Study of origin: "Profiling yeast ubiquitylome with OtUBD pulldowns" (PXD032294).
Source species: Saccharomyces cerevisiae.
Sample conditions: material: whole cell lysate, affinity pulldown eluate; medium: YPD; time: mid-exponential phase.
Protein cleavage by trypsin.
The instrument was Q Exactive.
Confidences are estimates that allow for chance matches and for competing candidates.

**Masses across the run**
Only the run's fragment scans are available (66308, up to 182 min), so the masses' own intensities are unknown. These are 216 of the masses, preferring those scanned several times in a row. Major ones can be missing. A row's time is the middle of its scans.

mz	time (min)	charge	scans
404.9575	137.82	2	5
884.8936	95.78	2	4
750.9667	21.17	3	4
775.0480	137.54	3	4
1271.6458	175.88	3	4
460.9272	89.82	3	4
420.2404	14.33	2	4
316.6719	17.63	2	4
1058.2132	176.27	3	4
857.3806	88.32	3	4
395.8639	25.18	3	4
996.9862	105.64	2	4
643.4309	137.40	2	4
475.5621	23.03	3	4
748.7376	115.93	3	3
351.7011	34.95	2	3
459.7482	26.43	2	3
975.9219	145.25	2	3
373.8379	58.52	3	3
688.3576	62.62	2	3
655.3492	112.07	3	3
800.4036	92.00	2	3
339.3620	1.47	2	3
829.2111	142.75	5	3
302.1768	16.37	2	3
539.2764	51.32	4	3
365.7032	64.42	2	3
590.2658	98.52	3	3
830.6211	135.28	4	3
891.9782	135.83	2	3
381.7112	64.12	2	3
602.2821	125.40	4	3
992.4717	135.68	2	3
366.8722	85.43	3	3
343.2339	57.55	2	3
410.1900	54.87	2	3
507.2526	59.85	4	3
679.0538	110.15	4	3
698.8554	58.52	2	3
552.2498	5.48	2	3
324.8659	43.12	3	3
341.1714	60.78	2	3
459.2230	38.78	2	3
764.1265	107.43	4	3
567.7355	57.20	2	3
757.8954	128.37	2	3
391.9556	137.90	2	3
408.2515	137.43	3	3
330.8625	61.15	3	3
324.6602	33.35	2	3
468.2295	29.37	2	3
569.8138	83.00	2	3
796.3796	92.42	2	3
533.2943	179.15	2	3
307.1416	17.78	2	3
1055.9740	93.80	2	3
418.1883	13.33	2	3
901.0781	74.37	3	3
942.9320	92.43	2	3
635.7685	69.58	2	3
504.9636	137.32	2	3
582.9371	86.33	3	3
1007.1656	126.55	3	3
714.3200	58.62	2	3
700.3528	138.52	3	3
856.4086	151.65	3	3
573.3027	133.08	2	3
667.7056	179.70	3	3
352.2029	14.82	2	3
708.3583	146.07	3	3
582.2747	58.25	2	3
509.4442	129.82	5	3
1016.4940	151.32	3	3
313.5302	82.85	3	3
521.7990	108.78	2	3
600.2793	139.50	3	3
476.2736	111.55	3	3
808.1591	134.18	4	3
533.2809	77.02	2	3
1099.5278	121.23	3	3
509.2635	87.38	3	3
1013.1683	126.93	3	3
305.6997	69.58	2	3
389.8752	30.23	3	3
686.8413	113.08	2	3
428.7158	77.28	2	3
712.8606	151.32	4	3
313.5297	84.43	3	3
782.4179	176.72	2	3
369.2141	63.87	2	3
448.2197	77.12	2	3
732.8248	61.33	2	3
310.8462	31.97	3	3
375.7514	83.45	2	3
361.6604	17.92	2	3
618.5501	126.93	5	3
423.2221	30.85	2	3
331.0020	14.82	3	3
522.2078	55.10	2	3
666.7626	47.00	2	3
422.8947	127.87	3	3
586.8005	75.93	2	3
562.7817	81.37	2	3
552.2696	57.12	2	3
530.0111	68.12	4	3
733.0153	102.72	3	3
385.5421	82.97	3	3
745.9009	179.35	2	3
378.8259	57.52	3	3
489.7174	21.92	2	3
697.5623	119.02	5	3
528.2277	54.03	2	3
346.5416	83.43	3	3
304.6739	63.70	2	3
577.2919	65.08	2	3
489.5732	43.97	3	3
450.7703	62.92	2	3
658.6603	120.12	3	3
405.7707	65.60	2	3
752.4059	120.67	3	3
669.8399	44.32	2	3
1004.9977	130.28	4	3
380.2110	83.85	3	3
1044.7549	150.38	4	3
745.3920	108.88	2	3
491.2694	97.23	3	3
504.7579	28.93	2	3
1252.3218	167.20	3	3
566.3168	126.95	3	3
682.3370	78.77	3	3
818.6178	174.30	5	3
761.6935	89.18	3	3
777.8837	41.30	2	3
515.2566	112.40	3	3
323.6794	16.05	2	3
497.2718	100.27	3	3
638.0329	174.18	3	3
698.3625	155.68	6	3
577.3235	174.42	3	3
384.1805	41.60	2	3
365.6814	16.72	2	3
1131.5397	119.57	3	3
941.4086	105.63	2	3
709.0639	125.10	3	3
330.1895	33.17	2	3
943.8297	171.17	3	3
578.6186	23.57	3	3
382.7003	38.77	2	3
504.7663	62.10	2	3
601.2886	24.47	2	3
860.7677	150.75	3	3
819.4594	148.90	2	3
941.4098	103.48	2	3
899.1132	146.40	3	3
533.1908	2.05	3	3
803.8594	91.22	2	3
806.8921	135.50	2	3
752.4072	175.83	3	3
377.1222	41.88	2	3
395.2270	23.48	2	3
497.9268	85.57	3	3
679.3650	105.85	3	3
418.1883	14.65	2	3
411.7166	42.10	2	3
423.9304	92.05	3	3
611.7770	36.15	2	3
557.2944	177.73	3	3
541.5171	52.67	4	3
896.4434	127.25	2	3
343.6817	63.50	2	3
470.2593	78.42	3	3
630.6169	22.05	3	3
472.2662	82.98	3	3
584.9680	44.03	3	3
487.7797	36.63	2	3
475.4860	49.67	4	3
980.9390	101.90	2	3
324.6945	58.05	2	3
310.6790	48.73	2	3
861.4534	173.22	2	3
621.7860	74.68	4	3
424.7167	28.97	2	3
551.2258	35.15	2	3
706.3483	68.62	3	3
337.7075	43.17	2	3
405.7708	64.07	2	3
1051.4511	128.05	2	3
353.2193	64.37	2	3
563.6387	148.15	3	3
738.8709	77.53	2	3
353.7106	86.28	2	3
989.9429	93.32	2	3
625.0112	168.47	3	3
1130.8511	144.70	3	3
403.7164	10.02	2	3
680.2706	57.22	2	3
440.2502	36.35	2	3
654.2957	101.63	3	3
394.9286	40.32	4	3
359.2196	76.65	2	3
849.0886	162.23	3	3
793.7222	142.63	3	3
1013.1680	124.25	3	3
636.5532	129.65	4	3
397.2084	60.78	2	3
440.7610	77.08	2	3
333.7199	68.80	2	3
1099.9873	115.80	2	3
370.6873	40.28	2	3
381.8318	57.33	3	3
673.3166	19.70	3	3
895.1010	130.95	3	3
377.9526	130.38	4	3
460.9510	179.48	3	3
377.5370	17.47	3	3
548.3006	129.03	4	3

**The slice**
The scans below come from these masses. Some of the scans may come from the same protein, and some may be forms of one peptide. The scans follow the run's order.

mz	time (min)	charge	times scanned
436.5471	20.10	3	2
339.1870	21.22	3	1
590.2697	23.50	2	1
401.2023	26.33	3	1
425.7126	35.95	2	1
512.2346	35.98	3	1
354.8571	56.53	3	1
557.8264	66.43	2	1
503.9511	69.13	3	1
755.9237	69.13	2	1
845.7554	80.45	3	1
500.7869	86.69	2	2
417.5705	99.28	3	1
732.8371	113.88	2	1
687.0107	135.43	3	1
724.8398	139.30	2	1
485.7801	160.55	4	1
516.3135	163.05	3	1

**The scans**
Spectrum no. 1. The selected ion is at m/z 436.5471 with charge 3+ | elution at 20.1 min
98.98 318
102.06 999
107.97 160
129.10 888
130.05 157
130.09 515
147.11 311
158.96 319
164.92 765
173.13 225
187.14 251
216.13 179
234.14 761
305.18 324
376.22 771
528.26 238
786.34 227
Best candidate: KRMEEEEAASK
Conf.: 0.90
Peak labels: imm. E 102.06; y1-H2O+ 129.10; y4+ 376.22; y2+ 234.14; y1-NH3+ 130.09; y3+ 305.18; y1+ 147.11; b4-NH3+ 528.26; b6-NH3+ 786.34; y2-H2O+ 216.13

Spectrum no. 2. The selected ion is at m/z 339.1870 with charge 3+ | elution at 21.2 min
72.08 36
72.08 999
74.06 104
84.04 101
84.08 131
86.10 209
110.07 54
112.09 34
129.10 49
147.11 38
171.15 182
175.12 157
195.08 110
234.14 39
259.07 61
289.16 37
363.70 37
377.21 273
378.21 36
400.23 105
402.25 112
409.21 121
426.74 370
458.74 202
Best candidate: unknown

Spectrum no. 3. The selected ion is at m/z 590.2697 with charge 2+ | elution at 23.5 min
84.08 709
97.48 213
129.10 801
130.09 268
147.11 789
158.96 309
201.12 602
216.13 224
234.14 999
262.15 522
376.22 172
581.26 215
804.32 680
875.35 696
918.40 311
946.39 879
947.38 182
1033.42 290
Against scan 1, this peptide measures about 128.09 Da lighter. Shared peaks include scan 1's y1+, y2+ and y4+.
Best candidate: RMEEEEAASK
Conf.: 0.90
Peak labels: y2+ 234.14; b8+ 946.39; y1-H2O+ 129.10; y1+ 147.11; imm. K-NH3 84.08; b7+ 875.35; b6+ 804.32; a8+ 918.40; b9+ 1033.42; y1-NH3+ 130.09; y2-H2O+ 216.13; parent-H2O++ 581.26; y4+ 376.22

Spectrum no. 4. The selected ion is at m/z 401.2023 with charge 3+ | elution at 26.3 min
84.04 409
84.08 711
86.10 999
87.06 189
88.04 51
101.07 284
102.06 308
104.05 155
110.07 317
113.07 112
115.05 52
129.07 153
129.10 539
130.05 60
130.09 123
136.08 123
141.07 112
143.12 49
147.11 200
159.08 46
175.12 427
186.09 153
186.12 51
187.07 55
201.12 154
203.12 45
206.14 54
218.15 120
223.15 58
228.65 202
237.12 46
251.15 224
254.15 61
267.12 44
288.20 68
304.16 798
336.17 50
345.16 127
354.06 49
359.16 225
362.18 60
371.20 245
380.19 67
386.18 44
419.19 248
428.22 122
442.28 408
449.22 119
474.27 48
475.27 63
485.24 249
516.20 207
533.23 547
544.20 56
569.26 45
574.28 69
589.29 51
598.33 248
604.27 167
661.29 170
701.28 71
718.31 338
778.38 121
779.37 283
Best candidate: GKGGALGGANDER
Conf.: 0.99
Peak labels: imm. L/I 86.10; y2+ 304.16; imm. K-NH3 84.08; y4+ 533.23; y1+ 175.12; imm. E-H2O 84.04; y7+ 718.31; imm. E 102.06; b8+ 598.33; y3+ 419.19; b5+ 371.20; y4-NH3+ 516.20; imm. N 87.06; y6+ 661.29; y5+ 604.27; int. GGA 186.09; b3-H2O++ 113.07; y7-NH3+ 701.28; imm. D 88.04; b2+ 186.12; y4++ 267.12

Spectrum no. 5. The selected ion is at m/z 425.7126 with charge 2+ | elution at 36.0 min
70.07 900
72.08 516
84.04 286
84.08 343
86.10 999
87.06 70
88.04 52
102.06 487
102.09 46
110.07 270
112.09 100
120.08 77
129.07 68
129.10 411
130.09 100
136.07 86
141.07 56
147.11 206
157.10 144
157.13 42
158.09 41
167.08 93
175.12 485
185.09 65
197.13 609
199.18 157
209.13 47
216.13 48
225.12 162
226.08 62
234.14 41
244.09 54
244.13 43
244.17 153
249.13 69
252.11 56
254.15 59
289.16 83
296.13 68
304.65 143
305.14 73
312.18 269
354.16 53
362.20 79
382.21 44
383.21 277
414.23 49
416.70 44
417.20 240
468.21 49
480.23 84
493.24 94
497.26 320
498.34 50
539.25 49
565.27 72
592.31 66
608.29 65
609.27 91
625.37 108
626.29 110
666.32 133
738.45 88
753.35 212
Best candidate: [Gln->pyro-Glu]-QLENAHR
Conf.: 0.99
Peak labels: imm. L/I 86.10; a2+ 197.13; imm. E 102.06; y1+ 175.12; y4+ 497.26; a1+ 84.04; y3+ 383.21; imm. H 110.07; y2+ 312.18; parent-NH3++ 417.20; b2+ 225.12; y5-H2O++ 304.65; y5+ 626.29; imm. R-NH3 112.09; y5-NH3+ 609.27; y4-NH3+ 480.23; y5-NH3++ 305.14; imm. N 87.06; y4++ 249.13; y5-H2O+ 608.29; int. EN-H2O 226.08; int. EN 244.09; b3+ 354.16; b5+ 539.25; b4+ 468.21; parent-H2O++ 416.70; y1-NH3+ 158.09

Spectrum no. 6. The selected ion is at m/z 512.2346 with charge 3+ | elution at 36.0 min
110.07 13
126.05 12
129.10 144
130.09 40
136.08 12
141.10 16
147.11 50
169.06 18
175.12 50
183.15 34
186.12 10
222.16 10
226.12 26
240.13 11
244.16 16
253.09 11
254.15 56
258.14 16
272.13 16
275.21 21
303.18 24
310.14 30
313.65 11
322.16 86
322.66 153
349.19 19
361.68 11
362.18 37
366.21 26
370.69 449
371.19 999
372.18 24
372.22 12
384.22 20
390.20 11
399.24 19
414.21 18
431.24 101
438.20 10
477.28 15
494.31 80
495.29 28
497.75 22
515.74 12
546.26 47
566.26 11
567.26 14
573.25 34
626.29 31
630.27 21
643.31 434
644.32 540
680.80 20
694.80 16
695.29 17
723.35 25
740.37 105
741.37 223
Best candidate: RDDREPFNDNEK
Conf.: 0.90
Peak labels: y1-H2O+ 129.10; y1+ 147.11; y1-NH3+ 130.09; b9++ 573.25; y5++ 310.14; y3-H2O+ 372.18; b10++ 630.27; b11++ 13C 695.29; b2+ 272.13; y2-H2O+ 258.14; b11++ 694.80; b8++ 515.74; y3+ 390.20; y9-NH3++ 566.26

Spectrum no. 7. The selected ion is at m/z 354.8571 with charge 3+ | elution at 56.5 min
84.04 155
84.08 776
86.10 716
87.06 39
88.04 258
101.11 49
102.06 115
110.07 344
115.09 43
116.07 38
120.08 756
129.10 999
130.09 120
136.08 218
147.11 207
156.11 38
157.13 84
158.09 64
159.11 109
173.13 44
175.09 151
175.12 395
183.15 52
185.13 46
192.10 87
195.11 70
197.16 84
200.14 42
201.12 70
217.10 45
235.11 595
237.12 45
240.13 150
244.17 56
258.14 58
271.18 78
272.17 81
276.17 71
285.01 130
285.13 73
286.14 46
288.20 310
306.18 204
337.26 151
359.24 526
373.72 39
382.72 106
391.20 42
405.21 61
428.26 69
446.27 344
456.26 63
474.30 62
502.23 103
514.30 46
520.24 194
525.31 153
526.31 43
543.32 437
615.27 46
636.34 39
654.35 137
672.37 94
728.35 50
Best candidate: DFKEPSAIR
Conf.: 0.99
Peak labels: imm. K-NH3 84.08; imm. F 120.08; imm. L/I 86.10; a2+ 235.11; y3+ 359.24; y5+ 543.32; y1+ 175.12; y4+ 446.27; y2+ 288.20; a1+ 88.04; b4+ 520.24; imm. E-H2O 84.04; y5-H2O+ 525.31; int. KE-H2O 240.13; y6-H2O+ 654.35; imm. E 102.06; b4-H2O+ 502.23; y6+ 672.37; int. AI-CO 157.13; y5++ 272.17; y2-NH3+ 271.18; int. FK 276.17; y4-H2O+ 428.26; y1-NH3+ 158.09; int. FKE 405.21; int. KE 258.14; imm. K 101.11; int. AI 185.13; b3+ 391.20

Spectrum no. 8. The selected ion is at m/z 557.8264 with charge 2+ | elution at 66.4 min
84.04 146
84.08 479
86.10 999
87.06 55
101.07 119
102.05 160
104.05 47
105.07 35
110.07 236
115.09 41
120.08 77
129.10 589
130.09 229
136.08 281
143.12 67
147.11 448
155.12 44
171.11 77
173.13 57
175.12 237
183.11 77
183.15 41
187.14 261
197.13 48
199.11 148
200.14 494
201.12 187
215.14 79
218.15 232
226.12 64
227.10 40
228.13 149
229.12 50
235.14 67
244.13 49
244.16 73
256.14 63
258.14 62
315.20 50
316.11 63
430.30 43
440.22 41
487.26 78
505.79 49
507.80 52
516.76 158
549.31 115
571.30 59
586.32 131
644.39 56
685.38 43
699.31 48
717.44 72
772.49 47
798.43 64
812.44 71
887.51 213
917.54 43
Best candidate: NLDKVDLVAK
Conf.: 0.99
Peak labels: imm. L/I 86.10; y1-H2O+ 129.10; a2+ 200.14; imm. K-NH3 84.08; y1+ 147.11; y2+ 218.15; y1-NH3+ 130.09; y8+ 887.51; y2-NH3+ 201.12; b2+ 228.13; parent-NH3++ 549.31; int. VA 171.11; int. VA-CO 143.12; b7+ 798.43; y6+ 644.39; a1+ 87.06; int. LD 229.12; int. DK 244.13; y7+ 772.49; y4+ 430.30

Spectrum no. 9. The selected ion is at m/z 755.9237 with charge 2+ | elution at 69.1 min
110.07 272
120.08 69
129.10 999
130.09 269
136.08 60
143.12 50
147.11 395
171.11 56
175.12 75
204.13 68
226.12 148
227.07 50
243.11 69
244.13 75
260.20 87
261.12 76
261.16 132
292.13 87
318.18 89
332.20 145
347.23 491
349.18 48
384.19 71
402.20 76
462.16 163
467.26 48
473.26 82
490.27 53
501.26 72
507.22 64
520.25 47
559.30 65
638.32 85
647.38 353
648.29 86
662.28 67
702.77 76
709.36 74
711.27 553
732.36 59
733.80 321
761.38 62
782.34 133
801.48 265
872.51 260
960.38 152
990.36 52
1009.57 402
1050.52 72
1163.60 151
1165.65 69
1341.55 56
Best candidate: TDKGVHAGGNLISLK selected as M+1
Conf.: 0.99
Peak labels: y1-H2O+ 129.10; y3+ 347.23; y10+ 1009.57; y1+ 147.11; y13++ 647.38; imm. H 110.07; y1-NH3+ 130.09; y8+ 801.48; y9+ 872.51; b12+ 1163.60; y2+ 260.20; b6+ 638.32; b4+ 402.20; int. DK 244.13; b7+ 709.36; b5+ 501.26; b11+ 1050.52; b4-H2O+ 384.19; y12+ 1165.65

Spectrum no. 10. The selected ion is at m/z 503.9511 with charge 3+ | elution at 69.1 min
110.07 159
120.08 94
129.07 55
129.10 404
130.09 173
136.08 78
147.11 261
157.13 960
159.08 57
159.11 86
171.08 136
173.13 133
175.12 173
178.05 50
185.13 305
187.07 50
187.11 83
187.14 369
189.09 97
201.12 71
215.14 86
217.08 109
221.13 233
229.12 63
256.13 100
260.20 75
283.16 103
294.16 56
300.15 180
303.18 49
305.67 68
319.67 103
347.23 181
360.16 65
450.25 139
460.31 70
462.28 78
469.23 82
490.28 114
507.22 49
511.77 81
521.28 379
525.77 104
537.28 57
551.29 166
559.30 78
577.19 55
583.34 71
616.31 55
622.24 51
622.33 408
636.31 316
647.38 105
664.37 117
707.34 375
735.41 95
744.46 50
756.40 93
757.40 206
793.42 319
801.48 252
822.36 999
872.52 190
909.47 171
Best candidate: TDKGVHAGGNLISLK
Conf.: 0.99
Peak labels: y1-H2O+ 129.10; y1+ 147.11; y8+ 801.48; y9+ 872.52; y3+ 347.23; y1-NH3+ 130.09; imm. H 110.07; b2+ 217.08; y13++ 647.38; b11++ 525.77; b6++ 319.67; a2+ 189.09; b10++ 469.23; y2+ 260.20; y12++ 583.34; y4+ 460.31; y7+ 744.46

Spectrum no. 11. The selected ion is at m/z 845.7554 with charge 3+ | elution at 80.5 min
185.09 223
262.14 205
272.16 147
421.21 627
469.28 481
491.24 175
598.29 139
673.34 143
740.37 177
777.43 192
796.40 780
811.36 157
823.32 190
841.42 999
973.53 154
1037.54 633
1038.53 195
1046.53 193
Best candidate: NSISQHDLSNVTTTPVPAGM[Oxidation]PPQK
Conf.: 0.60
Peak labels: y8+ 841.42; y10+ 1037.54; y8++ 421.21; y4+ 469.28; y8-CH4SO+ 777.43; y6+ 673.34; b11++ 598.29

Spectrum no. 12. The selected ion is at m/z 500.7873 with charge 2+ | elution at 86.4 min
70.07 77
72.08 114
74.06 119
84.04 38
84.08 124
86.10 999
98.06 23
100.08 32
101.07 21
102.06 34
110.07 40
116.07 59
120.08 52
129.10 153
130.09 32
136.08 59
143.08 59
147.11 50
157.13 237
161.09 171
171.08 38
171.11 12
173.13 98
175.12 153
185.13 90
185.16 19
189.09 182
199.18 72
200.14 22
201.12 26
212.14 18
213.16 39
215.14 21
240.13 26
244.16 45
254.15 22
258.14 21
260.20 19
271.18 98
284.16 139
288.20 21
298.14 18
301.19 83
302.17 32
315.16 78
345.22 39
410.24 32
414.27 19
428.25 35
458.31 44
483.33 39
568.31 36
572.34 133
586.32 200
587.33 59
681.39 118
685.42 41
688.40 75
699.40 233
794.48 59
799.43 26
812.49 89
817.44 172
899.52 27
Best candidate: TSLPEVQVK
Conf.: 0.70
Peak labels: imm. L/I 86.10; y6+ 699.40; b2+ 189.09; a2+ 161.09; y1-H2O+ 129.10; b3-H2O+ 284.16; imm. K-NH3 84.08; a1+ 74.06; y6-H2O+ 681.39; imm. V 72.08; int. SL-CO 173.13; y7+ 812.49; imm. P 70.07; y7-H2O+ 794.48; y1+ 147.11; b2-H2O+ 171.08; imm. E-H2O 84.04; imm. E 102.06; b3+ 302.17; y1-NH3+ 130.09; y8+ 899.52; int. SL 201.12; imm. Q 101.07

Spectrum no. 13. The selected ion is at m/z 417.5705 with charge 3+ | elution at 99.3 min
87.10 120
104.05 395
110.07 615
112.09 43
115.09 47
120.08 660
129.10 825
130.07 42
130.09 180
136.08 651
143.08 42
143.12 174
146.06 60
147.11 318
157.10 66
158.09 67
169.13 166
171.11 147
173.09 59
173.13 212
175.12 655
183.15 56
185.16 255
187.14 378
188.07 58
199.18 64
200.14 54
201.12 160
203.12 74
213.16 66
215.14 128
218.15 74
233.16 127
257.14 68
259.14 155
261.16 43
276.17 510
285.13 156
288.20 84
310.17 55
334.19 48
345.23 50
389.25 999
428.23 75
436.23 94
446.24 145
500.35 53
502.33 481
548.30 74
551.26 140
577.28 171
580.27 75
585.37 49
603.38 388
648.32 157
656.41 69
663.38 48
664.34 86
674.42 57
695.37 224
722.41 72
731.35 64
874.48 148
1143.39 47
Best candidate: KMVSMATLITR
Conf.: 0.99
Peak labels: y3+ 389.25; y1+ 175.12; y2+ 276.17; y4+ 502.33; imm. M 104.05; y5+ 603.38; b5+ 577.28; b6+ 648.32; y2-NH3+ 259.14; y8-H2O+ 874.48; b4+ 446.24; b4-H2O+ 428.23; y6-H2O+ 656.41; y1-NH3+ 158.09; b7-H2O+ 731.35; y6+ 674.42; y5-H2O+ 585.37; imm. R-NH3 112.09

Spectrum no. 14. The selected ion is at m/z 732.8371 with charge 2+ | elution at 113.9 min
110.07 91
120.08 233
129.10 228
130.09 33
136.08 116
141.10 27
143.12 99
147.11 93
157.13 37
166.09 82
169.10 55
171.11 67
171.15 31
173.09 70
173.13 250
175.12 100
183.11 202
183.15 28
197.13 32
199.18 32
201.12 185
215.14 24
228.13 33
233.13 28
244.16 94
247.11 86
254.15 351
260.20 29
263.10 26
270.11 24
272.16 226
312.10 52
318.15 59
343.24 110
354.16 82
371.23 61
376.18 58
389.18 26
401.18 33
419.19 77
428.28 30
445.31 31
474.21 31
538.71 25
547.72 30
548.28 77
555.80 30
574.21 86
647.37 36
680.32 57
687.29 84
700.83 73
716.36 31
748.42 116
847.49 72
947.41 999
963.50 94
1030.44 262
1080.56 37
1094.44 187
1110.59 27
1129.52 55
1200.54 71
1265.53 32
Best candidate: VTAVM[Oxidation]PYLC[Methylthio]YSR
Conf.: 0.99
Peak labels: y7+ 947.41; b3-H2O+ 254.15; y8-CH4SO+ 1030.44; a2+ 173.13; b3+ 272.16; b2-H2O+ 183.11; y8+ 1094.44; b2+ 201.12; imm. Y 136.08; y1+ 175.12; int. AV-CO 143.12; a3+ 244.16; int. VM[Oxidation] 247.11; y4+ 574.21; y5+ 687.29; int. TAVM[Oxidation] 419.19; parent-CH4SO++ 700.83; int. TA 173.09; int. AV 171.11; b4+ 371.23; int. AVM[Oxidation] 318.15; y9-CH4SO+ 1129.52; y7++ 474.21; y8++ 547.72; y8-H2O++ 538.71

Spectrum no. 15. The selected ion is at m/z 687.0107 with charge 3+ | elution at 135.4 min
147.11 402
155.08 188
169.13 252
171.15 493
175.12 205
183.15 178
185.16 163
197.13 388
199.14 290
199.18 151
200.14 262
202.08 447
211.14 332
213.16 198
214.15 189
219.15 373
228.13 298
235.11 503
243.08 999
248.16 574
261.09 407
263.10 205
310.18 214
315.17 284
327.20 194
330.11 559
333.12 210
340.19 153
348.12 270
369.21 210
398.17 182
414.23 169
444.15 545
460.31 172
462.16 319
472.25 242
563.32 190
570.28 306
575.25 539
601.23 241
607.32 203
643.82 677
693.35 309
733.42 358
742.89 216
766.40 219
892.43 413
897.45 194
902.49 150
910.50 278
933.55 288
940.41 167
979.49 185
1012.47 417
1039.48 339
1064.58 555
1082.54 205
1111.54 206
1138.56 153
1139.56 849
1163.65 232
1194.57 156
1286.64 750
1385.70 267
Best candidate: [Acetyl]-SMSNIVVFGGDSHPELVTK
Conf.: 0.99
Peak labels: b2-H2O+ 243.08; y11+ 1139.56; y12+ 1286.64; y12++ 643.82; y2+ 248.16; b3-H2O+ 330.11; b4-H2O+ 444.15; b5+ 575.25; int. VV-CO 171.15; int. SN 202.08; b2+ 261.09; y1+ 147.11; b4+ 462.16; y13++ 693.35; y11++ 570.28; int. NI 228.13; int. VV 199.14; int. SNI 315.17; y8+ 910.50; b3+ 348.12; y13+ 1385.70; int. NI-CO 200.14; y14++ 742.89; int. MSN 333.12; y10+ 1082.54; int. IV 213.16; int. NIV 327.20; y4+ 460.31; int. SNIV 414.23; int. IV-CO 185.16; int. PEL 340.19

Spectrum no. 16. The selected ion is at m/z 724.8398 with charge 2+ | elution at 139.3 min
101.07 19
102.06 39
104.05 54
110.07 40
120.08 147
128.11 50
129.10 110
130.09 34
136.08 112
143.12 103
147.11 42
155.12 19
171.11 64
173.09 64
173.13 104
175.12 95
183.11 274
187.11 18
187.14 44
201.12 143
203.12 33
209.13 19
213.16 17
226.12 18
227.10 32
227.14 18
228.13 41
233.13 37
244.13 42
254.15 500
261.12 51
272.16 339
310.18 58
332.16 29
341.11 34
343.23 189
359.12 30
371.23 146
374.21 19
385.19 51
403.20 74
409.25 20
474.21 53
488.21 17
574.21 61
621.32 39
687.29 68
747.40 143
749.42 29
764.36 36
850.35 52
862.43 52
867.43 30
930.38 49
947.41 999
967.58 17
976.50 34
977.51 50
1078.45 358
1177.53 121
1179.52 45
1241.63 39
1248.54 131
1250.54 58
Relative to scan 14, this peptide measures about 15.99 Da lighter. Shared peaks include that scan's b2+, b3+, b4+, y1+, y4+, y5+, y7+ and y7++. Moved by the same mass: scan 14's y8+ to 1078.45.
Best candidate: VTAVMPYLC[Methylthio]YSR
Conf.: 0.99
Peak labels: y7+ 947.41; b3-H2O+ 254.15; y8+ 1078.45; b3+ 272.16; b2-H2O+ 183.11; a4+ 343.23; b4+ 371.23; b2+ 201.12; y10+ 1248.54; imm. Y 136.08; a2+ 173.13; int. AV-CO 143.12; y1+ 175.12; int. TAVM 403.20; y5+ 687.29; int. TA 173.09; int. AV 171.11; y4+ 574.21; imm. M 104.05; y7++ 474.21; y6+ 850.35; int. PY 261.12; y7-NH3+ 930.38; int. PY-CO 233.13; int. PYL 374.21

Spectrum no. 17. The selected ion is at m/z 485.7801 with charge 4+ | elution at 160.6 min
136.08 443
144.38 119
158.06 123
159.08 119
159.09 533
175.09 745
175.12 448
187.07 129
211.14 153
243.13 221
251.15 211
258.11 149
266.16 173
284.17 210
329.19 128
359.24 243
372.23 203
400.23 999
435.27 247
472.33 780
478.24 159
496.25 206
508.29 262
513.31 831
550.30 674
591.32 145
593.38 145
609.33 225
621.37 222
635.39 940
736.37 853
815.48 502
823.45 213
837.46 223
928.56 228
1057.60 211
Best candidate: RATAIADALELSFALIHK
Conf.: 0.90
Peak labels: b4+ 400.23; b5+ 513.31; y7+ 815.48; y8+ 928.56; y11++ 621.37; y9+ 1057.60; y2+ 284.17; a4+ 372.23; y2-H2O+ 266.16; int. ADA 258.11; b3+ 329.19
Probable second peptide in the scan: GHSITLLWDIFR, charge 3, m/z 486.60; its peaks: y1+ 175.12; y3+ 435.27; b5+ 496.25; y4+ 550.30; b6+ 609.33; y5+ 736.37

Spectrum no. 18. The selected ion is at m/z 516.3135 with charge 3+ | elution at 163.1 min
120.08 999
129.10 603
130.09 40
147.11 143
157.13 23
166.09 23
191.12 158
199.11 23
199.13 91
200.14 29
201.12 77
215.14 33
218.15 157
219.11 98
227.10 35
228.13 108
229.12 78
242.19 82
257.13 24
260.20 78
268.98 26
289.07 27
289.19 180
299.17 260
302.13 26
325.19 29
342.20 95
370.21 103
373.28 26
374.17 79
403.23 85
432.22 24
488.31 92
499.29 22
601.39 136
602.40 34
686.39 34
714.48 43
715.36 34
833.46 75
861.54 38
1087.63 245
Best candidate: FALKPEFIIDLLK
Conf.: 0.99
Peak labels: imm. F 120.08; y1-H2O+ 129.10; y9+ 1087.63; a2+ 191.12; y1+ 147.11; y5+ 601.39; b2+ 219.11; int. IID 342.20; y4+ 488.31; y2-H2O+ 242.19; int. PEF 374.17; int. ID 229.12; y2+ 260.20; int. ID-CO 201.12; b7+ 833.46; y6+ 714.48; y1-NH3+ 130.09; y7+ 861.54; int. PE 227.10; b6+ 686.39; int. PEFIID 715.36; y3+ 373.28; int. PE-CO 199.11

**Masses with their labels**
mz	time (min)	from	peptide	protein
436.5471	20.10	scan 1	KRMEEEEAASK	PUS1
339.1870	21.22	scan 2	unlabelled	-
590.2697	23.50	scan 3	RMEEEEAASK	PUS1
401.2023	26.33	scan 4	GKGGALGGANDER	AFG3
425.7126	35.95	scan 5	[Gln->pyro-Glu]-QLENAHR	PUS1
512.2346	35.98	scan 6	RDDREPFNDNEK	WHI4
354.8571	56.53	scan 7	DFKEPSAIR	PUS1
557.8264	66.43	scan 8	NLDKVDLVAK	AFG3
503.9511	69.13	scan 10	TDKGVHAGGNLISLK	PUS1
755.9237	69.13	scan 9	TDKGVHAGGNLISLK selected as M+1	PUS1
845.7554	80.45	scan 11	NSISQHDLSNVTTTPVPAGM[Oxidation]PPQK (uncertain)	WHI4, if the peptide is right
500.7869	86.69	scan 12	TSLPEVQVK (uncertain)	-
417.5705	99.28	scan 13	KMVSMATLITR	PUS1
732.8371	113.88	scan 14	VTAVM[Oxidation]PYLC[Methylthio]YSR	PRS5
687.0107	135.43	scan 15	[Acetyl]-SMSNIVVFGGDSHPELVTK	PRS5
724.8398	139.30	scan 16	VTAVMPYLC[Methylthio]YSR	PRS5
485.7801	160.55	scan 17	RATAIADALELSFALIHK	PRS5
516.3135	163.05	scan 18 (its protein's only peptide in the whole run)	FALKPEFIIDLLK	RTT107 (rests on one peptide)

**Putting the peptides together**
- Scans 1, 3, 5, 7, 9, 10 and 13: 6 peptides of tRNA pseudouridine synthase 1 (PUS1, Q12211). These scans cover residues 133-147, 278-284, 318-326, 363-373 and 512-522 of its 544 residues.
- Scans 4 and 8: 2 peptides of Mitochondrial inner membrane m-AAA protease component YTA10 (AFG3, P39925). These scans cover residues 397-409 and 703-712 of its 761 residues.
- Scans 14, 15, 16 and 17: 3 peptides of Ribose-phosphate pyrophosphokinase 5 (PRS5, Q12265). These scans cover residues 2-20, 87-98 and 291-308 of its 496 residues.